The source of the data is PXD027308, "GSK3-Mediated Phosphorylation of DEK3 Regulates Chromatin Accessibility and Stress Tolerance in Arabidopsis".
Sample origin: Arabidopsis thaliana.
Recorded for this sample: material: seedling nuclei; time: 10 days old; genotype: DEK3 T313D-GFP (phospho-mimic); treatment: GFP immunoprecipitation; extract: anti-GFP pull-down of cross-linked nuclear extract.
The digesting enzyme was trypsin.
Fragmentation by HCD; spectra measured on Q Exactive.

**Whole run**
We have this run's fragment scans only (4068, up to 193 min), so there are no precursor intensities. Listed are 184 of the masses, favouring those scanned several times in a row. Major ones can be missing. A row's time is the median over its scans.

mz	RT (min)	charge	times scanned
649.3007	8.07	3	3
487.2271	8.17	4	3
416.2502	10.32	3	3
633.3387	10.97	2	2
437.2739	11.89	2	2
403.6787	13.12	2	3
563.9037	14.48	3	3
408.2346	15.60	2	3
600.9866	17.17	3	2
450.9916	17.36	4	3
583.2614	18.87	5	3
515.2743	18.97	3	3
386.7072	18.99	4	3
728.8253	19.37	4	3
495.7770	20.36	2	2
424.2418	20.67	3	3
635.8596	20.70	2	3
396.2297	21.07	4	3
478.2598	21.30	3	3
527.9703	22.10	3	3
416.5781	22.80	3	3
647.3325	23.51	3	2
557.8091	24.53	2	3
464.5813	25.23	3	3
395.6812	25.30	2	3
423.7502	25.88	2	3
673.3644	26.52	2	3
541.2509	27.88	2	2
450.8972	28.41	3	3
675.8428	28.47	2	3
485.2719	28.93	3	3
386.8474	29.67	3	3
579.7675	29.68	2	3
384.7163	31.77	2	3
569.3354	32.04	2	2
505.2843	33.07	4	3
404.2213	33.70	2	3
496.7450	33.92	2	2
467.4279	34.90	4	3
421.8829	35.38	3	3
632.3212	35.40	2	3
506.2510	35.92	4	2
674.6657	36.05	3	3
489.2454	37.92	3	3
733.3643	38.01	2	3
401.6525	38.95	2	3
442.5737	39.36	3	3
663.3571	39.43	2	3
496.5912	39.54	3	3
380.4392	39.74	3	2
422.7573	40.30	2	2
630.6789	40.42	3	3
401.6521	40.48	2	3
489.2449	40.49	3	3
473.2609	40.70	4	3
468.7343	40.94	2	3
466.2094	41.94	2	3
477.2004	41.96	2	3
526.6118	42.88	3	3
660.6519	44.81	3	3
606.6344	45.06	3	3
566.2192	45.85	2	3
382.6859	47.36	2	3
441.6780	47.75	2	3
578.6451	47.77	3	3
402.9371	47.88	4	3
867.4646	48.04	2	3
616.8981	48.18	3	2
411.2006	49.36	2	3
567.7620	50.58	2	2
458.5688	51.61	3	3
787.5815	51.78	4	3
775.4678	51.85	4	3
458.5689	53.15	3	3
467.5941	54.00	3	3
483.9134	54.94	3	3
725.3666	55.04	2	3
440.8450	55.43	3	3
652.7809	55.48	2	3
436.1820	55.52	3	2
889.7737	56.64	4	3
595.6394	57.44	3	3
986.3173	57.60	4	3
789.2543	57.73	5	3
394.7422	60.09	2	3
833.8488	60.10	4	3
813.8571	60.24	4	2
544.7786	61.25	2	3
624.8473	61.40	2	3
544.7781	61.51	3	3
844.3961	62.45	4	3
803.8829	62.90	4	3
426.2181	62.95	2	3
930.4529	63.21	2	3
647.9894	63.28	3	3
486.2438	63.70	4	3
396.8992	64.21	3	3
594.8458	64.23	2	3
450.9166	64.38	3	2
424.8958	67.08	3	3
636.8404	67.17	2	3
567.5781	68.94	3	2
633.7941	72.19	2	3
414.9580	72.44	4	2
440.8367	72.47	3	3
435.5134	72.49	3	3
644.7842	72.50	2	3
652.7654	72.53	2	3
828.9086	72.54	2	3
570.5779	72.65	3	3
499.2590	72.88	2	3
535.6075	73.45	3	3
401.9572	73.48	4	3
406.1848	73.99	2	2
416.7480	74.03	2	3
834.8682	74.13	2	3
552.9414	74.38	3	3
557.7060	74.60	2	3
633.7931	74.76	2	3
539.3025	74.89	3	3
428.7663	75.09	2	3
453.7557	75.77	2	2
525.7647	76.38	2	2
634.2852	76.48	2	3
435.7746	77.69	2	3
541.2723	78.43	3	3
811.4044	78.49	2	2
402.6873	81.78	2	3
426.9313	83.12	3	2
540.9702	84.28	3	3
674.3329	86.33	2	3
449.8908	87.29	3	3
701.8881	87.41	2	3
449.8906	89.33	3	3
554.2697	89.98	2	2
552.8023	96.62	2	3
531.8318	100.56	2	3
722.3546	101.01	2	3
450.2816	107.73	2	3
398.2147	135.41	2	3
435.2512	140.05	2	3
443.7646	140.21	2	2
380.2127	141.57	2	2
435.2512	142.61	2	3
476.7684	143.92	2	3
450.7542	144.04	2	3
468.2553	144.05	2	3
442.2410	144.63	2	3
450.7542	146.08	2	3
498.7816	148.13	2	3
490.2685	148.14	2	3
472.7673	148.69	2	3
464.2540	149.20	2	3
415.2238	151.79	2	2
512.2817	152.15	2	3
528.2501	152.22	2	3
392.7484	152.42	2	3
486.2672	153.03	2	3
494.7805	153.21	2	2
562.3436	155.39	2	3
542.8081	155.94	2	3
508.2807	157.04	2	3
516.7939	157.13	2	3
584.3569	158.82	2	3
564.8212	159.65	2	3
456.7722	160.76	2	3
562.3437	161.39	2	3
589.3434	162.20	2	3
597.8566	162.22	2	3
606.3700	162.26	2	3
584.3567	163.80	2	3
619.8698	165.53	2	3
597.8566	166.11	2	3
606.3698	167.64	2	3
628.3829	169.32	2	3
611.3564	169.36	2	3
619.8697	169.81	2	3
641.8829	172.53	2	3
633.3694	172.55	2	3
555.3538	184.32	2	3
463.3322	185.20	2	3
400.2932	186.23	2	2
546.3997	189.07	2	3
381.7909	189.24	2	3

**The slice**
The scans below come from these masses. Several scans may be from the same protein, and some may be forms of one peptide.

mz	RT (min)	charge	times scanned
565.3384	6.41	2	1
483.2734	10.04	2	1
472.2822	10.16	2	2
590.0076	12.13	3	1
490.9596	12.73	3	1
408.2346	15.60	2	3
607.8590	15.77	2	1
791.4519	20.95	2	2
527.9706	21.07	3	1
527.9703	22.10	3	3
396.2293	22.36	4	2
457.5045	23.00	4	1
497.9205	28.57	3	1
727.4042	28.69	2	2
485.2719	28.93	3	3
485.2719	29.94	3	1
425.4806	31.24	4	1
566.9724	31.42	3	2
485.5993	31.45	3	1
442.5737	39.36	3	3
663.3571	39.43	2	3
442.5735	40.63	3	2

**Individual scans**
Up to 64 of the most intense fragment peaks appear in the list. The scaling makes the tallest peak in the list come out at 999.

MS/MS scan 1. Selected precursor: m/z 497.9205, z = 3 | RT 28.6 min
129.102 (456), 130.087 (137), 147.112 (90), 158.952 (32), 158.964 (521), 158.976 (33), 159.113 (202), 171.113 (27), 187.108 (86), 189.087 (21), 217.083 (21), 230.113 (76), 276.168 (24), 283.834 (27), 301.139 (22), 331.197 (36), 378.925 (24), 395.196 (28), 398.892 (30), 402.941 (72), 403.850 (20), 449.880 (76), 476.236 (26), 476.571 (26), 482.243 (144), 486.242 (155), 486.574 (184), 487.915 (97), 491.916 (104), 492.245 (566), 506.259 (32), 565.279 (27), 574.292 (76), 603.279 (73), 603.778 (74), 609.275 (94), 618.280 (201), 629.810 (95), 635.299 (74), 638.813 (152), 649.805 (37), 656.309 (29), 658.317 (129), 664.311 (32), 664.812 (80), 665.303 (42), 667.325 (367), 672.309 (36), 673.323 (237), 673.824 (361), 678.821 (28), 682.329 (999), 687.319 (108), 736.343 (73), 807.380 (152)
Plausible peptides: no confident match

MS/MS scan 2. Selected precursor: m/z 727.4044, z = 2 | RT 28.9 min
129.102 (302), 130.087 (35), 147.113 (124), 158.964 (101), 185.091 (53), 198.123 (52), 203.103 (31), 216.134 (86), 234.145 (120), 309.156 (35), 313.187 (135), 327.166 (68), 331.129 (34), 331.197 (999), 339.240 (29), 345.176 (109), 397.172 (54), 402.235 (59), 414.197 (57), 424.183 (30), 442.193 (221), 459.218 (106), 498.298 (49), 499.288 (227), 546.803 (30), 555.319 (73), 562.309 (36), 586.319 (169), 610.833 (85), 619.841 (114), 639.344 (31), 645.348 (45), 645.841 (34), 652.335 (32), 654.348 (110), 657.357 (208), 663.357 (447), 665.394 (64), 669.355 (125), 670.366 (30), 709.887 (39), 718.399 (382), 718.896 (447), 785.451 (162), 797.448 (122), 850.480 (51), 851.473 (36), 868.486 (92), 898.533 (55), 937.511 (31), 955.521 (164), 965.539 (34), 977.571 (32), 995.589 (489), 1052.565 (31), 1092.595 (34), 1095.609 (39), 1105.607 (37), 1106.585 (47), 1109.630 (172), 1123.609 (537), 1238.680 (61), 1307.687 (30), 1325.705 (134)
Plausible peptides:
- KSENPIKASPAPSK	secure
Assigned peaks: 147.11 -> y1, 234.15 -> y2, 331.20 -> y3, 402.24 -> y4, 499.29 -> y5, 586.32 -> y6, 657.36 -> y7, 785.45 -> y8, 898.53 -> y9, 995.59 -> y10, 498.30 -> y10++, 1109.63 -> y11, 555.32 -> y11++, 1238.68 -> y12, 619.84 -> y12++, 1325.71 -> y13, 663.36 -> y13++, 216.13 -> b2, 345.18 -> b3, 459.22 -> b4, 669.36 -> b6, 797.45 -> b7, 868.49 -> b8, 955.52 -> b9, 1052.57 -> b10, 1123.61 -> b11, 562.31 -> b11++, 610.83 -> b12++, 1307.69 -> b13, 654.35 -> b13++, 129.10 -> y1-H2O, 130.09 -> y1-NH3, 313.19 -> y3-H2O, 639.34 -> y7-H2O, 977.57 -> y10-H2O, 1092.60 -> y11-NH3, 546.80 -> y11-NH3++, 198.12 -> b2-H2O, 327.17 -> b3-H2O, 442.19 -> b4-NH3, 652.34 -> b6-NH3, 850.48 -> b8-H2O, 937.51 -> b9-H2O, 1105.61 -> b11-H2O, 1106.59 -> b11-NH3, 645.35 -> b13-H2O++, 645.84 -> b13-NH3++, 1095.61 -> a11, 718.40 -> parent-H2O++, 718.90 -> parent-NH3++, 185.09 -> int SP, 339.24 -> int PIK

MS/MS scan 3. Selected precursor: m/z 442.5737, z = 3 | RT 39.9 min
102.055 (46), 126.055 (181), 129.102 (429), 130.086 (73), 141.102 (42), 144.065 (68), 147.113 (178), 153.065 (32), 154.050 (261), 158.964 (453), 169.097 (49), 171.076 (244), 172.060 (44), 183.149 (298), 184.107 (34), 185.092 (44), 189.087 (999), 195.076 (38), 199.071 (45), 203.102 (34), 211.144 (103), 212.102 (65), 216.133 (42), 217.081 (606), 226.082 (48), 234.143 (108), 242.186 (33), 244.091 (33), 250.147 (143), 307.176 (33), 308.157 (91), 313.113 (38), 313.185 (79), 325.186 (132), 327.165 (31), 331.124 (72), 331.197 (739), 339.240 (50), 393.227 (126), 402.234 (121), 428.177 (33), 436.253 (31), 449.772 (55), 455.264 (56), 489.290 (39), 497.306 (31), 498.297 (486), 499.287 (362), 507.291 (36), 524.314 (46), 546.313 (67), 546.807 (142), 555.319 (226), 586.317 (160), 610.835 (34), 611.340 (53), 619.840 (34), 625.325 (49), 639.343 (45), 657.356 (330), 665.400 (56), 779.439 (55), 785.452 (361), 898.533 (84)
Against scan 2, the neutral mass is about 128.09 Da lighter. The peaks in common include scan 2's y5, y6, y7, y8, y9, y10++, y11++ and y12++. Shifted by that mass: scan 2's b3 to 217.08 (b2 here), b4 to 331.12 (b3 here).
Plausible peptides:
- SENPIKASPAPSK	secure
Assigned peaks: 147.11 -> y1, 234.14 -> y2, 331.20 -> y3, 402.23 -> y4, 499.29 -> y5, 250.15 -> y5++, 586.32 -> y6, 657.36 -> y7, 785.45 -> y8, 393.23 -> y8++, 898.53 -> y9, 449.77 -> y9++, 498.30 -> y10++, 555.32 -> y11++, 619.84 -> y12++, 217.08 -> b2, 331.12 -> b3, 428.18 -> b4, 129.10 -> y1-H2O, 130.09 -> y1-NH3, 216.13 -> y2-H2O, 313.19 -> y3-H2O, 639.34 -> y7-H2O, 489.29 -> y10-H2O++, 546.31 -> y11-H2O++, 546.81 -> y11-NH3++, 610.84 -> y12-H2O++, 199.07 -> b2-H2O, 313.11 -> b3-H2O, 189.09 -> a2, 141.10 -> int PA-CO, 169.10 -> int PA, 183.15 -> int PI-CO, 184.11 -> int NP-CO, 185.09 -> int SP, 211.14 -> int PI, 212.10 -> int NP, 226.08 -> int EN-H2O, 242.19 -> int IK, 244.09 -> int EN, 325.19 -> int NPI, 327.17 -> int ASPA, 339.24 -> int PIK, 497.31 -> int PIKAS, 102.06 -> E immonium

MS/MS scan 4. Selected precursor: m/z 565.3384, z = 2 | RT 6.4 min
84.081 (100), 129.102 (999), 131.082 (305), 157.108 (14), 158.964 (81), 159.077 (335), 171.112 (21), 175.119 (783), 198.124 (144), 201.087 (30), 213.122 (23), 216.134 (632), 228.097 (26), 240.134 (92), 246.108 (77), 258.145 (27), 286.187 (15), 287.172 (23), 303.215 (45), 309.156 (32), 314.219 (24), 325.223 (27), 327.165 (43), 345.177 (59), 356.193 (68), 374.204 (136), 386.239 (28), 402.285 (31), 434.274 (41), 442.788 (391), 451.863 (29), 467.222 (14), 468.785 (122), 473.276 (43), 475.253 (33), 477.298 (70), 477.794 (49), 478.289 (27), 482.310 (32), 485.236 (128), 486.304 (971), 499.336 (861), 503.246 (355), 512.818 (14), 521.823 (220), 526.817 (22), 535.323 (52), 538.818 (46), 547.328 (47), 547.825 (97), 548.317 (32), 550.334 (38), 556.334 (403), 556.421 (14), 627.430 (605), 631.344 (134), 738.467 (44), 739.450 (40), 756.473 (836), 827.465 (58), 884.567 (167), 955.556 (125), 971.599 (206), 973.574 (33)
Plausible peptides:
- SASKEKPVKR	secure
Assigned peaks: 175.12 -> y1, 303.22 -> y2, 402.29 -> y3, 499.34 -> y4, 627.43 -> y5, 314.22 -> y5++, 756.47 -> y6, 884.57 -> y7, 442.79 -> y7++, 971.60 -> y8, 486.30 -> y8++, 521.82 -> y9++, 159.08 -> b2, 246.11 -> b3, 374.20 -> b4, 503.25 -> b5, 631.34 -> b6, 827.47 -> b8, 955.56 -> b9, 157.11 -> y1-H2O, 286.19 -> y2-NH3, 482.31 -> y4-NH3, 738.47 -> y6-H2O, 739.45 -> y6-NH3, 434.27 -> y7-NH3++, 477.30 -> y8-H2O++, 477.79 -> y8-NH3++, 512.82 -> y9-H2O++, 228.10 -> b3-H2O, 356.19 -> b4-H2O, 485.24 -> b5-H2O, 131.08 -> a2, 475.25 -> a5, 556.33 -> parent-H2O++, 198.12 -> int SK-H2O, 216.13 -> int SK, 240.13 -> int KE-H2O, 258.15 -> int KE, 287.17 -> int ASK, 325.22 -> int KPV, 327.17 -> int SKE-H2O, 345.18 -> int SKE, 386.24 -> int KEK, 473.28 -> int SKEK, 84.08 -> K-NH3 immonium

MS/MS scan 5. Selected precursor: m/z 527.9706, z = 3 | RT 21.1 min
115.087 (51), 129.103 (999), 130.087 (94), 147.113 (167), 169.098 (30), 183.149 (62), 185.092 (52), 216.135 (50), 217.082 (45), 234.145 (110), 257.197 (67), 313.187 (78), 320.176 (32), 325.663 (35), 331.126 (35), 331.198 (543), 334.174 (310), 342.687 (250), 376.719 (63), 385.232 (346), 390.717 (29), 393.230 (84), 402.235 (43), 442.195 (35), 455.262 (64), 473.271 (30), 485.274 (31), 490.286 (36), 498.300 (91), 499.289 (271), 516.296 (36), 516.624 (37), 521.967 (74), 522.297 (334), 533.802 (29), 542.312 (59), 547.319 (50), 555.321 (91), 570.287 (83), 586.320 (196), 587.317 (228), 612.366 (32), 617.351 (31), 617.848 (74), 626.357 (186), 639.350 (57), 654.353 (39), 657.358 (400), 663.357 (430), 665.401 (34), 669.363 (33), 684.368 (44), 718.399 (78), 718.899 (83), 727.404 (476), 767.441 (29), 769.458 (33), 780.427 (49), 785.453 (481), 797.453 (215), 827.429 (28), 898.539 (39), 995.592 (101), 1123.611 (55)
Against scan 2, this peptide measures about 128.10 Da heavier. Recurring here: that scan's y6, y7, y8, y9, y10, y10++, y11++ and y13++. Shifted by that mass, divided by the ion's charge: scan 2's b3 to 473.27 (b4 here), b4 to 587.32 (b5 here), b6 to 797.45 (b7 here), b11++ to 626.36 (b12++ here), b13++ to 718.40 (b14++ here).
Plausible peptides:
- KKSENPIKASPAPSK	secure
Assigned peaks: 147.11 -> y1, 234.15 -> y2, 331.20 -> y3, 402.24 -> y4, 499.29 -> y5, 586.32 -> y6, 657.36 -> y7, 785.45 -> y8, 393.23 -> y8++, 898.54 -> y9, 995.59 -> y10, 498.30 -> y10++, 555.32 -> y11++, 663.36 -> y13++, 727.40 -> y14++, 485.27 -> y14+++, 257.20 -> b2, 129.10 -> b2++, 473.27 -> b4, 587.32 -> b5, 684.37 -> b6, 342.69 -> b6++, 797.45 -> b7, 542.31 -> b10++, 626.36 -> b12++, 718.40 -> b14++, 130.09 -> y1-NH3, 216.14 -> y2-H2O, 313.19 -> y3-H2O, 639.35 -> y7-H2O, 320.18 -> y7-H2O++, 767.44 -> y8-H2O, 654.35 -> y13-H2O++, 455.26 -> b4-H2O, 570.29 -> b5-NH3, 334.17 -> b6-NH3++, 780.43 -> b7-NH3, 390.72 -> b7-NH3++, 490.29 -> b9-NH3++, 533.80 -> b10-NH3++, 617.35 -> b12-H2O++, 617.85 -> b12-NH3++, 769.46 -> a7, 521.97 -> parent-H2O+++, 522.30 -> parent-NH3+++, 169.10 -> int PA, 185.09 -> int SP, 217.08 -> int SE, 331.13 -> int SEN, 718.90 -> b14++ 13C

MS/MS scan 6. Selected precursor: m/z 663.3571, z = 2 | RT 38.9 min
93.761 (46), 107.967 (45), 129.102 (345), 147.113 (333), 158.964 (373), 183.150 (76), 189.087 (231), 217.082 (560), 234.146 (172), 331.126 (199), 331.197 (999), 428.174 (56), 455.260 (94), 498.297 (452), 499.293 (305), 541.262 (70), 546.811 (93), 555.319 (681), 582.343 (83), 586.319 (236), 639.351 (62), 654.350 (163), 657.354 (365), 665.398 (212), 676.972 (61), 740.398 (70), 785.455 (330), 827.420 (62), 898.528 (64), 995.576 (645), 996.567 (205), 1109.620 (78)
The same neutral mass as scan 3, at another charge. Recurring here: scan 3's y3, y5, y6, y7, y8, y9, y10++ and y11++.
Plausible peptides:
- SENPIKASPAPSK	secure
Assigned peaks: 147.11 -> y1, 234.15 -> y2, 331.20 -> y3, 499.29 -> y5, 586.32 -> y6, 657.35 -> y7, 785.46 -> y8, 898.53 -> y9, 995.58 -> y10, 498.30 -> y10++, 1109.62 -> y11, 555.32 -> y11++, 217.08 -> b2, 331.13 -> b3, 428.17 -> b4, 541.26 -> b5, 740.40 -> b7, 827.42 -> b8, 129.10 -> y1-H2O, 639.35 -> y7-H2O, 546.81 -> y11-NH3++, 189.09 -> a2, 654.35 -> parent-H2O++

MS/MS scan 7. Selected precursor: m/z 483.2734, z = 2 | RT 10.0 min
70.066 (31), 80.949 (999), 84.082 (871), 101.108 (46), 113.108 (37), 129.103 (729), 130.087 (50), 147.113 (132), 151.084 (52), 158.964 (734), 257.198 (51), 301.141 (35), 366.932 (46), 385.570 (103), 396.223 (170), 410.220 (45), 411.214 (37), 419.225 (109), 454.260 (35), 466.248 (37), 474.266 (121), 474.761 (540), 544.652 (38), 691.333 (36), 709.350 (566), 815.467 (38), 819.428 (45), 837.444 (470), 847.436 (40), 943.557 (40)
Plausible peptides:
- KKSENPIK and a sodium ion in place of a proton (+21.982 Da), position not fixed by the fragments	uncertain
Assigned peaks: 147.11 -> y1, 709.35 -> y6, 837.44 -> y7, 419.23 -> y7++, 257.20 -> b2, 819.43 -> b7, 410.22 -> b7++, 129.10 -> y1-H2O, 130.09 -> y1-NH3, 691.33 -> y6-H2O, 101.11 -> a1, 474.27 -> parent-H2O++, 474.76 -> parent-NH3++, 70.07 -> P immonium, 84.08 -> K-NH3 immonium

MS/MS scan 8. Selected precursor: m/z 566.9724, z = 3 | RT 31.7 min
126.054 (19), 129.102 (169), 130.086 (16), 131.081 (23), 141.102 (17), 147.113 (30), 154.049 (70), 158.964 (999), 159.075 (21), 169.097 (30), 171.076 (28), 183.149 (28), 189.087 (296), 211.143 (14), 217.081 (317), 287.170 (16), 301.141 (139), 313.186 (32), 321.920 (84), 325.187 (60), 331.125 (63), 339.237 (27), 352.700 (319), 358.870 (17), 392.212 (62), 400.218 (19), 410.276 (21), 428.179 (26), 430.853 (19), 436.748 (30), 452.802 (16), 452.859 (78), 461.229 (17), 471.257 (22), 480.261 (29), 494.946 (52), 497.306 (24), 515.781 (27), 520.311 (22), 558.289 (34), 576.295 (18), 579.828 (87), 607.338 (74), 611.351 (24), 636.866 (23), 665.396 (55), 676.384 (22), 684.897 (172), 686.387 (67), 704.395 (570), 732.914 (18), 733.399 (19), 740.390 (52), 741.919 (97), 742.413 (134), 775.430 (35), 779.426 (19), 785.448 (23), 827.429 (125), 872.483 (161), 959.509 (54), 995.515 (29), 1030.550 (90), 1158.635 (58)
Relative to scan 6, the neutral mass is about 373.20 Da heavier. Shared peaks include that scan's b2, b3, b4, b7, b8 and y1. Shifted by that mass: that scan's y2 to 607.34 (y6 here), y3 to 704.40 (y7 here), y5 to 872.48 (y9 here), y6 to 959.51 (y10 here), y7 to 1030.55 (y11 here).
Plausible peptides:
- SENPIKASPAPSKSASK	secure
Assigned peaks: 147.11 -> y1, 392.21 -> y4, 520.31 -> y5, 607.34 -> y6, 704.40 -> y7, 352.70 -> y7++, 775.43 -> y8, 872.48 -> y9, 436.75 -> y9++, 959.51 -> y10, 480.26 -> y10++, 1030.55 -> y11, 515.78 -> y11++, 1158.64 -> y12, 579.83 -> y12++, 684.90 -> y14++, 741.92 -> y15++, 494.95 -> y15+++, 217.08 -> b2, 331.13 -> b3, 428.18 -> b4, 740.39 -> b7, 827.43 -> b8, 995.52 -> b10, 129.10 -> y1-H2O, 130.09 -> y1-NH3, 287.17 -> y3-H2O, 686.39 -> y7-H2O, 471.26 -> y10-H2O++, 676.38 -> y14-NH3++, 732.91 -> y15-H2O++, 189.09 -> a2, 131.08 -> int AS-CO, 141.10 -> int PA-CO, 159.08 -> int AS, 169.10 -> int PA, 183.15 -> int PI-CO, 211.14 -> int PI, 313.19 -> int PSK, 325.19 -> int NPI, 339.24 -> int PIK, 400.22 -> int PSKS, 410.28 -> int PIKA, 497.31 -> int PIKAS, 558.29 -> int PSKSAS

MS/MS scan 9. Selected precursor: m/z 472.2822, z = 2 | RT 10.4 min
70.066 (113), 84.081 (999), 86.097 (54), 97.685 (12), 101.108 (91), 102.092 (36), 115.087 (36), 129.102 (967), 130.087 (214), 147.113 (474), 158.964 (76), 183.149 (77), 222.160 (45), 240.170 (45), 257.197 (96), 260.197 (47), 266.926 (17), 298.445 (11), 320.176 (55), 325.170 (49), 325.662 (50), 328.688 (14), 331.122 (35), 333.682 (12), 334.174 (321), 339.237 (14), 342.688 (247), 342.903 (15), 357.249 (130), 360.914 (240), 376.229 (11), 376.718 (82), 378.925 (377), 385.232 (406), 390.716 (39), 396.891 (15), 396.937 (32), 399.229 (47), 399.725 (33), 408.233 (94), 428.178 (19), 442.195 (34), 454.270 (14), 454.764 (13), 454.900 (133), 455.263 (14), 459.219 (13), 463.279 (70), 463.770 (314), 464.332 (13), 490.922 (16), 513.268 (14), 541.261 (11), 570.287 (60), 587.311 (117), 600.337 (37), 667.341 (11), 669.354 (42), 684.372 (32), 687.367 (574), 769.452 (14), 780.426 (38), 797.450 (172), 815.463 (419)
Against scan 5, this peptide measures about 638.34 Da lighter. Recurring here: that scan's b2, b5, b6, b6++, b7 and y1. Shifted by that mass, divided by the ion's charge: scan 5's b14++ to 399.23 (b7++ here), y9 to 260.20 (y2 here), y10 to 357.25 (y3 here), y14++ to 408.23 (y7++ here).
Plausible peptides:
- KKSENPIK	secure
Assigned peaks: 147.11 -> y1, 260.20 -> y2, 357.25 -> y3, 600.34 -> y5, 687.37 -> y6, 815.46 -> y7, 408.23 -> y7++, 257.20 -> b2, 587.31 -> b5, 684.37 -> b6, 342.69 -> b6++, 797.45 -> b7, 399.23 -> b7++, 129.10 -> y1-H2O, 130.09 -> y1-NH3, 339.24 -> y3-H2O, 454.27 -> y4-NH3, 669.35 -> y6-H2O, 399.73 -> y7-NH3++, 240.17 -> b2-NH3, 455.26 -> b4-H2O, 570.29 -> b5-NH3, 667.34 -> b6-NH3, 333.68 -> b6-H2O++, 334.17 -> b6-NH3++, 780.43 -> b7-NH3, 390.72 -> b7-NH3++, 101.11 -> a1, 769.45 -> a7, 463.28 -> parent-H2O++, 463.77 -> parent-NH3++, 331.12 -> int SEN, 428.18 -> int SENP, 459.22 -> int KSEN, 70.07 -> P immonium, 84.08 -> K-NH3 immonium, 86.10 -> L/I immonium

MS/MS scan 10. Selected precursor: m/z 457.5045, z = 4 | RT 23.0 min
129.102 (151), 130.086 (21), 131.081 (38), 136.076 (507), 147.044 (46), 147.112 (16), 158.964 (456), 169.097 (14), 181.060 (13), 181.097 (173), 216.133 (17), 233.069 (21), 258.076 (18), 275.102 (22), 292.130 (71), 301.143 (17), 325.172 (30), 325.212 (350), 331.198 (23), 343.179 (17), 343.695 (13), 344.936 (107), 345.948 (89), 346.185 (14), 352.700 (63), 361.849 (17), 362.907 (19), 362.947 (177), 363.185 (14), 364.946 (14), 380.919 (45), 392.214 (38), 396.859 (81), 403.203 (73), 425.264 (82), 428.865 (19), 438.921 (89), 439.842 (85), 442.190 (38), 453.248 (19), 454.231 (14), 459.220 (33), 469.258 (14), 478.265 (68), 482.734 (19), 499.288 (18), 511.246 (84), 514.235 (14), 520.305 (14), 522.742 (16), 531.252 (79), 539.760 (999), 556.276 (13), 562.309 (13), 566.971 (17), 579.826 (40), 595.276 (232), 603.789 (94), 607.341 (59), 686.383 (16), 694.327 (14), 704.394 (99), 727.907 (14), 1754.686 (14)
Against scan 8, this peptide measures about 128.09 Da heavier. The peaks in common include that scan's y1, y4, y5, y6, y7, y7++ and y12++. Shifted by that mass: scan 8's b3 to 459.22 (b4 here), b4 to 556.28 (b5 here).
Plausible peptides:
- KSENPIKASPAPSKSASK	probable
Assigned peaks: 147.11 -> y1, 392.21 -> y4, 520.31 -> y5, 607.34 -> y6, 704.39 -> y7, 352.70 -> y7++, 579.83 -> y12++, 566.97 -> y17+++, 216.13 -> b2, 459.22 -> b4, 556.28 -> b5, 478.27 -> b9++, 562.31 -> b11++, 129.10 -> y1-H2O, 130.09 -> y1-NH3, 686.38 -> y7-H2O, 343.70 -> y7-H2O++, 442.19 -> b4-NH3, 469.26 -> b9-H2O++, 453.25 -> parent-NH3++++

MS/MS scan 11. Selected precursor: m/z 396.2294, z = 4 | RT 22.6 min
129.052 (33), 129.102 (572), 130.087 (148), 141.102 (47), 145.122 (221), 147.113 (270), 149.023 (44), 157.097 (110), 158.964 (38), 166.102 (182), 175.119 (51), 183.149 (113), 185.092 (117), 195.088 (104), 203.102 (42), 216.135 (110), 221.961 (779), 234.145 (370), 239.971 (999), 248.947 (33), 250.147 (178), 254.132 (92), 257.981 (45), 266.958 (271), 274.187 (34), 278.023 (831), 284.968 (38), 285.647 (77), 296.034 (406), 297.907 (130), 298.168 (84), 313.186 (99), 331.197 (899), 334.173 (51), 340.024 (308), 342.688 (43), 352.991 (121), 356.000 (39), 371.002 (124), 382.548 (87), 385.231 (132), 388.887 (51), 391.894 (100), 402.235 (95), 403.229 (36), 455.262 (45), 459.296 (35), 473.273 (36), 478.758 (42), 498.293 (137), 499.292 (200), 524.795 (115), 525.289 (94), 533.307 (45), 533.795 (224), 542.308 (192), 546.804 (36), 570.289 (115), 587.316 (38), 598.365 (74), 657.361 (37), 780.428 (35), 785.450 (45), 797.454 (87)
The same neutral mass as scan 5, at another charge, but 2 min later. Shared peaks include scan 5's y1, y2, y3, y4, y5, y7, y8 and y10++.
Plausible peptides:
- KKSENPIKASPAPSK	secure
Assigned peaks: 147.11 -> y1, 234.15 -> y2, 331.20 -> y3, 166.10 -> y3++, 402.24 -> y4, 499.29 -> y5, 250.15 -> y5++, 657.36 -> y7, 785.45 -> y8, 498.29 -> y10++, 129.10 -> b2++, 473.27 -> b4, 587.32 -> b5, 342.69 -> b6++, 797.45 -> b7, 542.31 -> b10++, 130.09 -> y1-NH3, 216.14 -> y2-H2O, 313.19 -> y3-H2O, 157.10 -> y3-H2O++, 546.80 -> y11-NH3++, 455.26 -> b4-H2O, 570.29 -> b5-NH3, 285.65 -> b5-NH3++, 334.17 -> b6-NH3++, 780.43 -> b7-NH3, 533.31 -> b10-H2O++, 533.80 -> b10-NH3++, 185.09 -> int SP

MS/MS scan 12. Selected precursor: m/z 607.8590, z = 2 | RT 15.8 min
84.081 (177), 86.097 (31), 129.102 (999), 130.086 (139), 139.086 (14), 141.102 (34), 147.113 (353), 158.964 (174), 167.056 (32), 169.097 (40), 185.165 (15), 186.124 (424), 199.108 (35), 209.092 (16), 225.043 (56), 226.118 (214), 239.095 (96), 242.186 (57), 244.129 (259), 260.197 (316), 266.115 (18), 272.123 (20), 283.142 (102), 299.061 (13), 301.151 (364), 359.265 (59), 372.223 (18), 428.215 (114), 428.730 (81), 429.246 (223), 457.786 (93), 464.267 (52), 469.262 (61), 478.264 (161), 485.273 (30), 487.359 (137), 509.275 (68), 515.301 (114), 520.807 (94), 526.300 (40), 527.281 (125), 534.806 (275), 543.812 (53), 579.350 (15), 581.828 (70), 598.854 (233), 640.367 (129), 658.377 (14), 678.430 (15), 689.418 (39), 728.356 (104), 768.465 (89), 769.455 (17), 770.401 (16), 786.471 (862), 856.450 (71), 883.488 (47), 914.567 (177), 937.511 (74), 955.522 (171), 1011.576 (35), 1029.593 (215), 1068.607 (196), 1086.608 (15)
Plausible peptides:
- GKDKPSDKVLK	secure
Assigned peaks: 147.11 -> y1, 260.20 -> y2, 359.27 -> y3, 487.36 -> y4, 689.42 -> y6, 786.47 -> y7, 914.57 -> y8, 457.79 -> y8++, 1029.59 -> y9, 515.30 -> y9++, 579.35 -> y10++, 186.12 -> b2, 301.15 -> b3, 429.25 -> b4, 526.30 -> b5, 728.36 -> b7, 856.45 -> b8, 428.73 -> b8++, 955.52 -> b9, 478.26 -> b9++, 1068.61 -> b10, 534.81 -> b10++, 129.10 -> y1-H2O, 130.09 -> y1-NH3, 242.19 -> y2-H2O, 768.47 -> y7-H2O, 1011.58 -> y9-H2O, 169.10 -> b2-NH3, 283.14 -> b3-H2O, 509.28 -> b5-NH3, 937.51 -> b9-H2O, 469.26 -> b9-H2O++, 598.85 -> parent-H2O++, 244.13 -> int KD, 372.22 -> int KDK, 428.22 -> int DKPS, 527.28 -> int PSDKV, 640.37 -> int PSDKVL, 84.08 -> K-NH3 immonium, 86.10 -> L/I immonium

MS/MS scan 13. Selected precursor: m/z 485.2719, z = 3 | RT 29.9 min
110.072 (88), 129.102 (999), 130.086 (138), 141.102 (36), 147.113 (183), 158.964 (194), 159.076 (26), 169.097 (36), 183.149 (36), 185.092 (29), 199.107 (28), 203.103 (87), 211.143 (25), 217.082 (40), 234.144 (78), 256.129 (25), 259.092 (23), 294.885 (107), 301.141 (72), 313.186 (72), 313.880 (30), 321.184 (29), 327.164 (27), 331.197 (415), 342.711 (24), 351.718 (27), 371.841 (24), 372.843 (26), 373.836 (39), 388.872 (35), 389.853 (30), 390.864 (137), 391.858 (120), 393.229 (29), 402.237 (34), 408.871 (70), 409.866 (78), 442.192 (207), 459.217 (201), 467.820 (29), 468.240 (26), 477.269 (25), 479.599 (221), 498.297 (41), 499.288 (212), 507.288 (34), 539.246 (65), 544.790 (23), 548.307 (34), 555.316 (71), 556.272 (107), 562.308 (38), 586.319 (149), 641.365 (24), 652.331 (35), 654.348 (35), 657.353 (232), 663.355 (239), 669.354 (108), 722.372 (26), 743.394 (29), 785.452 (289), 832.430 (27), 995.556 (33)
The same neutral mass as scan 2, in a different charge state. Recurring here: scan 2's y4, y5, y6, y7, y8, y10++, y11++ and y13++.
Plausible peptides:
- KSENPIKASPAPSK	secure
Assigned peaks: 147.11 -> y1, 234.14 -> y2, 331.20 -> y3, 402.24 -> y4, 499.29 -> y5, 586.32 -> y6, 657.35 -> y7, 785.45 -> y8, 393.23 -> y8++, 498.30 -> y10++, 555.32 -> y11++, 663.36 -> y13++, 459.22 -> b4, 556.27 -> b5, 669.35 -> b6, 562.31 -> b11++, 654.35 -> b13++, 129.10 -> y1-H2O, 130.09 -> y1-NH3, 313.19 -> y3-H2O, 199.11 -> b2-NH3, 327.16 -> b3-H2O, 442.19 -> b4-NH3, 539.25 -> b5-NH3, 652.33 -> b6-NH3, 479.60 -> parent-NH3+++, 141.10 -> int PA-CO, 159.08 -> int AS, 169.10 -> int PA, 183.15 -> int PI-CO, 185.09 -> int SP, 211.14 -> int PI, 217.08 -> int SE, 256.13 -> int ASP

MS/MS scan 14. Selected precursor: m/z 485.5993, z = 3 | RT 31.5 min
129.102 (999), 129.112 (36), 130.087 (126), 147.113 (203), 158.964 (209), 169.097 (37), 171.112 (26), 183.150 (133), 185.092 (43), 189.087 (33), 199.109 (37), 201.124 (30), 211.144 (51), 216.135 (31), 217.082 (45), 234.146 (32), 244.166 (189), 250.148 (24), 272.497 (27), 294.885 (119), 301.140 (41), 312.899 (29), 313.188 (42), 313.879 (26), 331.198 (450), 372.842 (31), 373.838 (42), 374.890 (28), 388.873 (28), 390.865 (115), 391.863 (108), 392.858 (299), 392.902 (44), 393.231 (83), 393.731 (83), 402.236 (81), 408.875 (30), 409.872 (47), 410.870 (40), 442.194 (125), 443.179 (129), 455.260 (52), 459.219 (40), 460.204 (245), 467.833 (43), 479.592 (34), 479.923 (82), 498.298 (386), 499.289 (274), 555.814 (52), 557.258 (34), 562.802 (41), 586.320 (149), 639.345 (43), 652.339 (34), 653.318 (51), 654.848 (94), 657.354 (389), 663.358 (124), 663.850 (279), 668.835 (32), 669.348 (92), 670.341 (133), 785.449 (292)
Compared with scan 2, this peptide measures about 0.98 Da heavier. Recurring here: that scan's y2, y3, y4, y5, y6, y7, y8 and y10++. Shifted by that mass, divided by the ion's charge: scan 2's b4 to 460.20, b6 to 670.34, b11++ to 562.80, b13++ to 654.85, y11++ to 555.81.
Plausible peptides:
- KSEN[Deamidated]PIKASPAPSK	secure
Assigned peaks: 147.11 -> y1, 234.15 -> y2, 331.20 -> y3, 402.24 -> y4, 499.29 -> y5, 250.15 -> y5++, 586.32 -> y6, 657.35 -> y7, 785.45 -> y8, 393.23 -> y8++, 498.30 -> y10++, 555.81 -> y11++, 663.85 -> y13++, 216.14 -> b2, 460.20 -> b4, 557.26 -> b5, 670.34 -> b6, 562.80 -> b11++, 654.85 -> b13++, 129.10 -> y1-H2O, 130.09 -> y1-NH3, 313.19 -> y3-H2O, 639.35 -> y7-H2O, 199.11 -> b2-NH3, 442.19 -> b4-H2O, 443.18 -> b4-NH3, 652.34 -> b6-H2O, 653.32 -> b6-NH3, 479.59 -> parent-H2O+++, 479.92 -> parent-NH3+++, 169.10 -> int PA, 183.15 -> int PI-CO, 185.09 -> int SP, 189.09 -> int SE-CO, 211.14 -> int PI, 217.08 -> int SE, 393.73 -> y8++ 13C

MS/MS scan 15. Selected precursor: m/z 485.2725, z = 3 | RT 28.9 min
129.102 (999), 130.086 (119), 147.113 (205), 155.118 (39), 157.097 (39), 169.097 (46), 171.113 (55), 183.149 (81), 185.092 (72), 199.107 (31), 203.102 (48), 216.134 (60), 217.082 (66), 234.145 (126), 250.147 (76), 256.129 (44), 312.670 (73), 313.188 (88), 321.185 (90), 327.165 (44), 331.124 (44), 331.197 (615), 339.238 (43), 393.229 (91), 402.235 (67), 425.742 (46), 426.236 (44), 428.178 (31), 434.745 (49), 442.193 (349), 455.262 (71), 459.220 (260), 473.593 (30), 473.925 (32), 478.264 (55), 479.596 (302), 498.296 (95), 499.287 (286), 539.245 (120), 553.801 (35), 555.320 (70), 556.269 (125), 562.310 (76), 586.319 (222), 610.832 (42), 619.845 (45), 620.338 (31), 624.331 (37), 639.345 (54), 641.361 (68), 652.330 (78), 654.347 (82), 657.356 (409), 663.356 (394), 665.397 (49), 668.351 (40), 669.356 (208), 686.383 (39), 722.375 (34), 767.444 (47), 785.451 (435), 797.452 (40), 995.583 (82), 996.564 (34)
Same neutral mass as scan 2, at another charge and at about the same time. Shared peaks include that scan's y6, y7, y8, y10, y10++, y11++, y12++ and y13++.
Plausible peptides:
- KSENPIKASPAPSK	secure
Assigned peaks: 147.11 -> y1, 234.15 -> y2, 331.20 -> y3, 402.24 -> y4, 499.29 -> y5, 250.15 -> y5++, 586.32 -> y6, 657.36 -> y7, 785.45 -> y8, 393.23 -> y8++, 995.58 -> y10, 498.30 -> y10++, 555.32 -> y11++, 619.85 -> y12++, 663.36 -> y13++, 216.13 -> b2, 459.22 -> b4, 556.27 -> b5, 669.36 -> b6, 797.45 -> b7, 434.75 -> b8++, 478.26 -> b9++, 562.31 -> b11++, 610.83 -> b12++, 654.35 -> b13++, 129.10 -> y1-H2O, 130.09 -> y1-NH3, 313.19 -> y3-H2O, 157.10 -> y3-H2O++, 639.35 -> y7-H2O, 767.44 -> y8-H2O, 199.11 -> b2-NH3, 327.17 -> b3-H2O, 442.19 -> b4-NH3, 539.25 -> b5-NH3, 652.33 -> b6-NH3, 425.74 -> b8-H2O++, 426.24 -> b8-NH3++, 553.80 -> b11-NH3++, 641.36 -> a6, 479.60 -> parent-NH3+++, 169.10 -> int PA, 185.09 -> int SP, 217.08 -> int SE, 256.13 -> int ASP, 331.12 -> int SEN, 339.24 -> int PIK, 428.18 -> int SENP

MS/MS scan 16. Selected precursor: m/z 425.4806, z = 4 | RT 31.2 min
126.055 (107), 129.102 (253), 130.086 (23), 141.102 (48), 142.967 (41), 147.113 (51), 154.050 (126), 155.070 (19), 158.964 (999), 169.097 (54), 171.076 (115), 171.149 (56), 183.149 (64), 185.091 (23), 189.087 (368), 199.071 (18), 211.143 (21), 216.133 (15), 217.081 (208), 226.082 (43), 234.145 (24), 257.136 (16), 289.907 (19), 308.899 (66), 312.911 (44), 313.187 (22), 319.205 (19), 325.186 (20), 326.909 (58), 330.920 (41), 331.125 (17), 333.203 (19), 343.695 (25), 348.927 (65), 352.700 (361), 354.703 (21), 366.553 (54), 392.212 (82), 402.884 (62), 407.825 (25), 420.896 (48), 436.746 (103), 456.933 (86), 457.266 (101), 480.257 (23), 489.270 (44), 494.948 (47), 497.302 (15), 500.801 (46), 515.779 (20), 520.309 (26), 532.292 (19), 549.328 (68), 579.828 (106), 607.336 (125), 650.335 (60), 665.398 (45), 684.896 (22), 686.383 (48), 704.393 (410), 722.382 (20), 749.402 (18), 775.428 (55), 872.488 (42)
The same neutral mass as scan 8, in a different charge state and at about the same time. Shared peaks include that scan's y8, y9, y9++, y10++, y11++, y12++, y14++ and y15+++.
Plausible peptides:
- SENPIKASPAPSKSASK	secure
Assigned peaks: 147.11 -> y1, 234.15 -> y2, 392.21 -> y4, 520.31 -> y5, 607.34 -> y6, 704.39 -> y7, 352.70 -> y7++, 775.43 -> y8, 872.49 -> y9, 436.75 -> y9++, 480.26 -> y10++, 515.78 -> y11++, 579.83 -> y12++, 684.90 -> y14++, 456.93 -> y14+++, 494.95 -> y15+++, 217.08 -> b2, 331.13 -> b3, 129.10 -> y1-H2O, 130.09 -> y1-NH3, 216.13 -> y2-H2O, 686.38 -> y7-H2O, 343.70 -> y7-H2O++, 199.07 -> b2-H2O, 722.38 -> b7-H2O, 189.09 -> a2, 141.10 -> int PA-CO, 169.10 -> int PA, 183.15 -> int PI-CO, 185.09 -> int SP, 211.14 -> int PI, 313.19 -> int PSK, 325.19 -> int NPI, 457.27 -> y14+++ 13C

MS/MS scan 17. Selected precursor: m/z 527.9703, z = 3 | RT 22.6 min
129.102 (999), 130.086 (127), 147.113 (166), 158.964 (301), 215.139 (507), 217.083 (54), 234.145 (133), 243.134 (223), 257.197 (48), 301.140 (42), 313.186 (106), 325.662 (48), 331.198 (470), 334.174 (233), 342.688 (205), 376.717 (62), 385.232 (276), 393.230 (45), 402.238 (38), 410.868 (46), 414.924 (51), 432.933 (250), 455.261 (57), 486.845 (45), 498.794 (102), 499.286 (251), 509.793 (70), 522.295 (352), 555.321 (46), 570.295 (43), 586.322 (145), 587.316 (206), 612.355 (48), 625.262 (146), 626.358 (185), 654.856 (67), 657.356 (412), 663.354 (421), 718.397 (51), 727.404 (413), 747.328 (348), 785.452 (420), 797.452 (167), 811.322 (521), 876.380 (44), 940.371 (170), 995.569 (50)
The same neutral mass as scan 11, at another charge and at about the same time. Recurring here: scan 11's b7, y1, y2, y3, y4, y5, y7 and y8.
Plausible peptides:
- KKSENPIKASPAPSK	secure
Assigned peaks: 147.11 -> y1, 234.15 -> y2, 331.20 -> y3, 402.24 -> y4, 499.29 -> y5, 586.32 -> y6, 657.36 -> y7, 785.45 -> y8, 393.23 -> y8++, 555.32 -> y11++, 663.35 -> y13++, 727.40 -> y14++, 257.20 -> b2, 129.10 -> b2++, 587.32 -> b5, 342.69 -> b6++, 797.45 -> b7, 498.79 -> b9++, 626.36 -> b12++, 718.40 -> b14++, 130.09 -> y1-NH3, 313.19 -> y3-H2O, 455.26 -> b4-H2O, 570.30 -> b5-NH3, 334.17 -> b6-NH3++, 522.30 -> parent-NH3+++, 217.08 -> int SE

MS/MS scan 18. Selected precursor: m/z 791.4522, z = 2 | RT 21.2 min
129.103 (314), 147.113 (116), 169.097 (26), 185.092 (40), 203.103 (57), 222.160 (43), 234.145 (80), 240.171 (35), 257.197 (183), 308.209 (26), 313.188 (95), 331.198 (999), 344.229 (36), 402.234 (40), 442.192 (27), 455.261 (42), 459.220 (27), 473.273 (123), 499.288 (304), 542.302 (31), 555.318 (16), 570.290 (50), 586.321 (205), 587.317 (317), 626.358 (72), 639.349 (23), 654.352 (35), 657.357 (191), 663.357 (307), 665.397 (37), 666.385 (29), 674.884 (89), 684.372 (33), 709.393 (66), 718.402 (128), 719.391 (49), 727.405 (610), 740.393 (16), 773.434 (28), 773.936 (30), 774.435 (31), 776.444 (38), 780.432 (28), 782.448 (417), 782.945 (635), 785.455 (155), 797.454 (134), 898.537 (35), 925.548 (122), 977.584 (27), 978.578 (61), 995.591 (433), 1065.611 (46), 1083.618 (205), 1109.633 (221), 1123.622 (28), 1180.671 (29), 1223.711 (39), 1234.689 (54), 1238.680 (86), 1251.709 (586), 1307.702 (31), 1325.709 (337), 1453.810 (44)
Same neutral mass as scan 5, in a different charge state and at about the same time. Recurring here: scan 5's y6, y7, y8, y9, y10, y11++, y13++ and y14++.
Plausible peptides:
- KKSENPIKASPAPSK	secure
Assigned peaks: 147.11 -> y1, 234.15 -> y2, 331.20 -> y3, 402.23 -> y4, 499.29 -> y5, 586.32 -> y6, 657.36 -> y7, 785.46 -> y8, 898.54 -> y9, 995.59 -> y10, 1109.63 -> y11, 555.32 -> y11++, 1238.68 -> y12, 1325.71 -> y13, 663.36 -> y13++, 1453.81 -> y14, 727.41 -> y14++, 257.20 -> b2, 344.23 -> b3, 473.27 -> b4, 587.32 -> b5, 684.37 -> b6, 797.45 -> b7, 925.55 -> b8, 1083.62 -> b10, 1180.67 -> b11, 1251.71 -> b12, 626.36 -> b12++, 674.88 -> b13++, 718.40 -> b14++, 129.10 -> y1-H2O, 313.19 -> y3-H2O, 639.35 -> y7-H2O, 977.58 -> y10-H2O, 1307.70 -> y13-H2O, 654.35 -> y13-H2O++, 240.17 -> b2-NH3, 455.26 -> b4-H2O, 570.29 -> b5-NH3, 780.43 -> b7-NH3, 978.58 -> b9-H2O, 1065.61 -> b10-H2O, 1234.69 -> b12-NH3, 709.39 -> b14-H2O++, 1223.71 -> a12, 782.45 -> parent-H2O++, 782.95 -> parent-NH3++, 169.10 -> int PA, 185.09 -> int SP, 459.22 -> int KSEN

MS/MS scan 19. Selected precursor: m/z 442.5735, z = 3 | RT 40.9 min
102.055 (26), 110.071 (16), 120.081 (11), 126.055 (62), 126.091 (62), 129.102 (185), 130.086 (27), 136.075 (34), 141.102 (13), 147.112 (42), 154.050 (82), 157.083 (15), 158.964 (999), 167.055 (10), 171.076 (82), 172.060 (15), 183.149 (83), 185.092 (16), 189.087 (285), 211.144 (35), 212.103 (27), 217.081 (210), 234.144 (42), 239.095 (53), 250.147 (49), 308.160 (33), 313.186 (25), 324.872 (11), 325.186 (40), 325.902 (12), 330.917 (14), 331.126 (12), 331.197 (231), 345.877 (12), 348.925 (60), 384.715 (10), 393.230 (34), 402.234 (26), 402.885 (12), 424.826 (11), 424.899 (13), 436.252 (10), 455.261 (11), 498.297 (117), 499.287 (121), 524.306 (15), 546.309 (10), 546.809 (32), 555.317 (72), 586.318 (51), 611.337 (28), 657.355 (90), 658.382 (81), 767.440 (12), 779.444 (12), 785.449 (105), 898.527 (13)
The same precursor as scan 3. Shared peaks include scan 3's y5++, y6, y7, y8, y8++, y9, y10++ and y11++.
Plausible peptides:
- SENPIKASPAPSK	secure
Assigned peaks: 147.11 -> y1, 234.14 -> y2, 331.20 -> y3, 402.23 -> y4, 499.29 -> y5, 250.15 -> y5++, 586.32 -> y6, 657.36 -> y7, 785.45 -> y8, 393.23 -> y8++, 898.53 -> y9, 498.30 -> y10++, 555.32 -> y11++, 217.08 -> b2, 331.13 -> b3, 129.10 -> y1-H2O, 130.09 -> y1-NH3, 313.19 -> y3-H2O, 767.44 -> y8-H2O, 384.72 -> y8-NH3++, 546.31 -> y11-H2O++, 546.81 -> y11-NH3++, 189.09 -> a2, 183.15 -> int PI-CO, 185.09 -> int SP, 211.14 -> int PI, 212.10 -> int NP, 325.19 -> int NPI, 102.06 -> E immonium

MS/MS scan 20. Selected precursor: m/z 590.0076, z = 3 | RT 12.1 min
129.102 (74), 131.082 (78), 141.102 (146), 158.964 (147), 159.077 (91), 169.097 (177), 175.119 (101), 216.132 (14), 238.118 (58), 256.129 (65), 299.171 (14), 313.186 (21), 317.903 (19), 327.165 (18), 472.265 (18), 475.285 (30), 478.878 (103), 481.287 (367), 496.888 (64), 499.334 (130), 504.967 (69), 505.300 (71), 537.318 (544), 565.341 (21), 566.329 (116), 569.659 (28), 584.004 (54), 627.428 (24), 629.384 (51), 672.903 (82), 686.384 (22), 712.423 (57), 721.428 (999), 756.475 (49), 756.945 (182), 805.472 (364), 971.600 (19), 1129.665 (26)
Relative to scan 4, the neutral mass is about 638.34 Da heavier. The peaks in common include that scan's y1, y4, y5, y6 and y8. Shifted by that mass, divided by the ion's charge: that scan's y8++ to 805.47 (y15++ here).
Plausible peptides:
- ASPAPSKSASKEKPVKR	secure
Assigned peaks: 175.12 -> y1, 499.33 -> y4, 627.43 -> y5, 756.48 -> y6, 971.60 -> y8, 1129.67 -> y10, 565.34 -> y10++, 629.38 -> y11++, 672.90 -> y12++, 721.43 -> y13++, 756.95 -> y14++, 504.97 -> y14+++, 805.47 -> y15++, 537.32 -> y15+++, 566.33 -> y16+++, 159.08 -> b2, 256.13 -> b3, 327.17 -> b4, 712.42 -> y13-H2O++, 238.12 -> b3-H2O, 131.08 -> a2, 299.17 -> a4, 584.00 -> parent-H2O+++, 141.10 -> int PA-CO, 169.10 -> int PA, 216.13 -> int SK, 313.19 -> int PSK, 505.30 -> y14+++ 13C

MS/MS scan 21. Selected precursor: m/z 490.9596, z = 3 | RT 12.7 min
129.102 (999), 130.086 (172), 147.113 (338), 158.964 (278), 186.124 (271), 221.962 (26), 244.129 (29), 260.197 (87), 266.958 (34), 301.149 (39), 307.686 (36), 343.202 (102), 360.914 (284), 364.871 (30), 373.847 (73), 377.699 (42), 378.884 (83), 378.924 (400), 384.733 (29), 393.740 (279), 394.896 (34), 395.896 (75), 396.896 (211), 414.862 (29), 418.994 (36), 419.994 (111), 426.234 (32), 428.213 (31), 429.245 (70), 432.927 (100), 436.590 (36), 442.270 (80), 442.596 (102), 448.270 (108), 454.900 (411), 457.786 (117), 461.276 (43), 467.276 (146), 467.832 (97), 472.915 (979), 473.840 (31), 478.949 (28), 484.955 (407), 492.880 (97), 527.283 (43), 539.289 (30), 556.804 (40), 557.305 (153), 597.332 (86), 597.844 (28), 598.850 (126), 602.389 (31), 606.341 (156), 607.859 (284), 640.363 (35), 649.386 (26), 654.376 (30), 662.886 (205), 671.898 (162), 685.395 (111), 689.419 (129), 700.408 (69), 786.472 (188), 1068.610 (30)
Compared with scan 12, this peptide measures about 256.15 Da heavier. The peaks in common include that scan's y1, y2, y6, y7 and y8++. Shifted by that mass, divided by the ion's charge: scan 12's b3 to 557.31 (b6 here), b4 to 685.40 (b7 here), b8++ to 556.80 (b11++ here), b9++ to 606.34 (b12++ here), b10++ to 662.89 (b13++ here).
Plausible peptides:
- AGKGKDKPSDKVLK	secure
Assigned peaks: 147.11 -> y1, 260.20 -> y2, 602.39 -> y5, 689.42 -> y6, 786.47 -> y7, 393.74 -> y7++, 457.79 -> y8++, 607.86 -> y11++, 671.90 -> y12++, 448.27 -> y12+++, 700.41 -> y13++, 557.31 -> b6, 685.40 -> b7, 343.20 -> b7++, 556.80 -> b11++, 606.34 -> b12++, 662.89 -> b13++, 129.10 -> y1-H2O, 130.09 -> y1-NH3, 384.73 -> y7-H2O++, 598.85 -> y11-H2O++, 539.29 -> b6-H2O, 426.23 -> b9-H2O++, 597.33 -> b12-H2O++, 654.38 -> b13-NH3++, 484.96 -> parent-H2O+++, 301.15 -> int GKD, 428.21 -> int DKPS, 429.25 -> int KGKD, 527.28 -> int PSDKV, 640.36 -> int PSDKVL

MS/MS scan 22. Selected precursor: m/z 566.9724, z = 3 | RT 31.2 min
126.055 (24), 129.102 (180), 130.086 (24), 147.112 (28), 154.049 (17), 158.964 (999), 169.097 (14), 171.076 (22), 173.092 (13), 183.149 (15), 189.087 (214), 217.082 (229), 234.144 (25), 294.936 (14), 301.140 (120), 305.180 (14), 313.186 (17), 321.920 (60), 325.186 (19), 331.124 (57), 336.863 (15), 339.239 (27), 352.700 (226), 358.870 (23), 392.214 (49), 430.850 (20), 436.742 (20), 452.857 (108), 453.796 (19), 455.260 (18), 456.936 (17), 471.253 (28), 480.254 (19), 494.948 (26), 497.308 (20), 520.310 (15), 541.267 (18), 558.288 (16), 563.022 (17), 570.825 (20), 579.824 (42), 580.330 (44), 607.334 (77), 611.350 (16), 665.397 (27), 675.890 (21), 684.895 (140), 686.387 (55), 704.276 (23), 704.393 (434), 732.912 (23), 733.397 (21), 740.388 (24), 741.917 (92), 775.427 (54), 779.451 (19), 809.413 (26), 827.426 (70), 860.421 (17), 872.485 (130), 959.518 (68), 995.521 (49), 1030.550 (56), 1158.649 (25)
The same precursor as scan 8. Recurring here: that scan's y10, y10++, y11, y12, y12++, y14++, y15++ and y15+++.
Plausible peptides:
- SENPIKASPAPSKSASK	secure
Assigned peaks: 147.11 -> y1, 234.14 -> y2, 305.18 -> y3, 392.21 -> y4, 520.31 -> y5, 607.33 -> y6, 704.39 -> y7, 352.70 -> y7++, 775.43 -> y8, 872.49 -> y9, 436.74 -> y9++, 959.52 -> y10, 480.25 -> y10++, 1030.55 -> y11, 1158.65 -> y12, 579.82 -> y12++, 684.90 -> y14++, 456.94 -> y14+++, 741.92 -> y15++, 494.95 -> y15+++, 217.08 -> b2, 331.12 -> b3, 541.27 -> b5, 740.39 -> b7, 827.43 -> b8, 995.52 -> b10, 733.40 -> b15++, 129.10 -> y1-H2O, 130.09 -> y1-NH3, 686.39 -> y7-H2O, 471.25 -> y10-H2O++, 570.83 -> y12-H2O++, 675.89 -> y14-H2O++, 732.91 -> y15-H2O++, 809.41 -> b8-H2O, 189.09 -> a2, 169.10 -> int PA, 313.19 -> int PSK, 325.19 -> int NPI, 339.24 -> int PIK, 497.31 -> int PIKAS, 558.29 -> int PSKSAS, 580.33 -> y12++ 13C

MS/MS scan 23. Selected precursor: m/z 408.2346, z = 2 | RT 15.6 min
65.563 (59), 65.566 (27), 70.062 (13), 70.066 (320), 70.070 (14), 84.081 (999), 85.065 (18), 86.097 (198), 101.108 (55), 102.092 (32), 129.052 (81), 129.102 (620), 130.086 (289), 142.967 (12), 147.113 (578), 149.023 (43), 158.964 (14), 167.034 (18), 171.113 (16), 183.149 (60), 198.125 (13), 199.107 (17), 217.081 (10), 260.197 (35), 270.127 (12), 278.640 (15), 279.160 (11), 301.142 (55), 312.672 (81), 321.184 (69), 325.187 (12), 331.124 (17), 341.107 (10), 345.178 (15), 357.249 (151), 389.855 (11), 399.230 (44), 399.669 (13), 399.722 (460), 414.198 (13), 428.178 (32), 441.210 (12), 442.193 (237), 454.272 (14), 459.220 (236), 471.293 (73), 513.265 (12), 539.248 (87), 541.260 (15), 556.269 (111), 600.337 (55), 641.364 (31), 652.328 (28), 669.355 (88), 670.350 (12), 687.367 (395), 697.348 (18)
Relative to scan 9, this peptide measures about 128.10 Da lighter. Shared peaks include that scan's y1, y2, y3, y5 and y6. Shifted by that mass, divided by the ion's charge: that scan's b5 to 459.22 (b4 here), b6 to 556.27 (b5 here), b6++ to 278.64 (b5++ here), b7 to 669.36 (b6 here).
Plausible peptides:
- KSENPIK	secure
Assigned peaks: 147.11 -> y1, 260.20 -> y2, 357.25 -> y3, 471.29 -> y4, 600.34 -> y5, 687.37 -> y6, 345.18 -> b3, 459.22 -> b4, 556.27 -> b5, 278.64 -> b5++, 669.36 -> b6, 129.10 -> y1-H2O, 130.09 -> y1-NH3, 454.27 -> y4-NH3, 198.13 -> b2-H2O, 199.11 -> b2-NH3, 441.21 -> b4-H2O, 442.19 -> b4-NH3, 539.25 -> b5-NH3, 270.13 -> b5-NH3++, 652.33 -> b6-NH3, 101.11 -> a1, 641.36 -> a6, 399.23 -> parent-H2O++, 399.72 -> parent-NH3++, 217.08 -> int SE, 325.19 -> int NPI, 331.12 -> int SEN, 428.18 -> int SENP, 70.07 -> P immonium, 84.08 -> K-NH3 immonium, 86.10 -> L/I immonium

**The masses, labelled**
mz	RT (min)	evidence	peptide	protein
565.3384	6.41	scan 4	SASKEKPVKR	DEK3
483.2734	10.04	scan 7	KKSENPIK plus a sodium ion in place of a proton (+21.982 Da), site not determined (only a guess)	DEK3, if the peptide is right
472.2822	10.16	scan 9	KKSENPIK	DEK3
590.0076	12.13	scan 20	ASPAPSKSASKEKPVKR	DEK3
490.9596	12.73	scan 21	AGKGKDKPSDKVLK	DEK3
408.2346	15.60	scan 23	KSENPIK	DEK3 (or a close relative)
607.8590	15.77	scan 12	GKDKPSDKVLK	DEK3
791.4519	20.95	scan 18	KKSENPIKASPAPSK	DEK3
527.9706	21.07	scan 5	KKSENPIKASPAPSK	DEK3
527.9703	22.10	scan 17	KKSENPIKASPAPSK	DEK3
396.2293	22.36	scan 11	KKSENPIKASPAPSK	DEK3
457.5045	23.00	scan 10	KSENPIKASPAPSKSASK	DEK3
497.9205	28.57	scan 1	no label	-
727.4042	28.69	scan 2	KSENPIKASPAPSK	DEK3
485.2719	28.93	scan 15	KSENPIKASPAPSK	DEK3
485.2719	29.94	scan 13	KSENPIKASPAPSK	DEK3
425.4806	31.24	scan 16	SENPIKASPAPSKSASK	DEK3
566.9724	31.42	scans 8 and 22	SENPIKASPAPSKSASK	DEK3
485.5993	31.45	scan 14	KSEN[Deamidated]PIKASPAPSK	DEK3
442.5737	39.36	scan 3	SENPIKASPAPSK	DEK3
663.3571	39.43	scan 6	SENPIKASPAPSK	DEK3
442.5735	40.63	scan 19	SENPIKASPAPSK	DEK3

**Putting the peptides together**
- Scans 2, 3, 4, 5, 6, 8, 9, 10, 11, 12, 13, 14, 15, 16, 17, 18, 19, 20, 21, 22 and 23: 11 peptides of DEK domain-containing chromatin-associated protein 3 (DEK3, Q9SUA1). These scans cover residues 645-683 of its 763 residues. 1 of the peptides could also come from a close relative. Scan 7 may belong here too.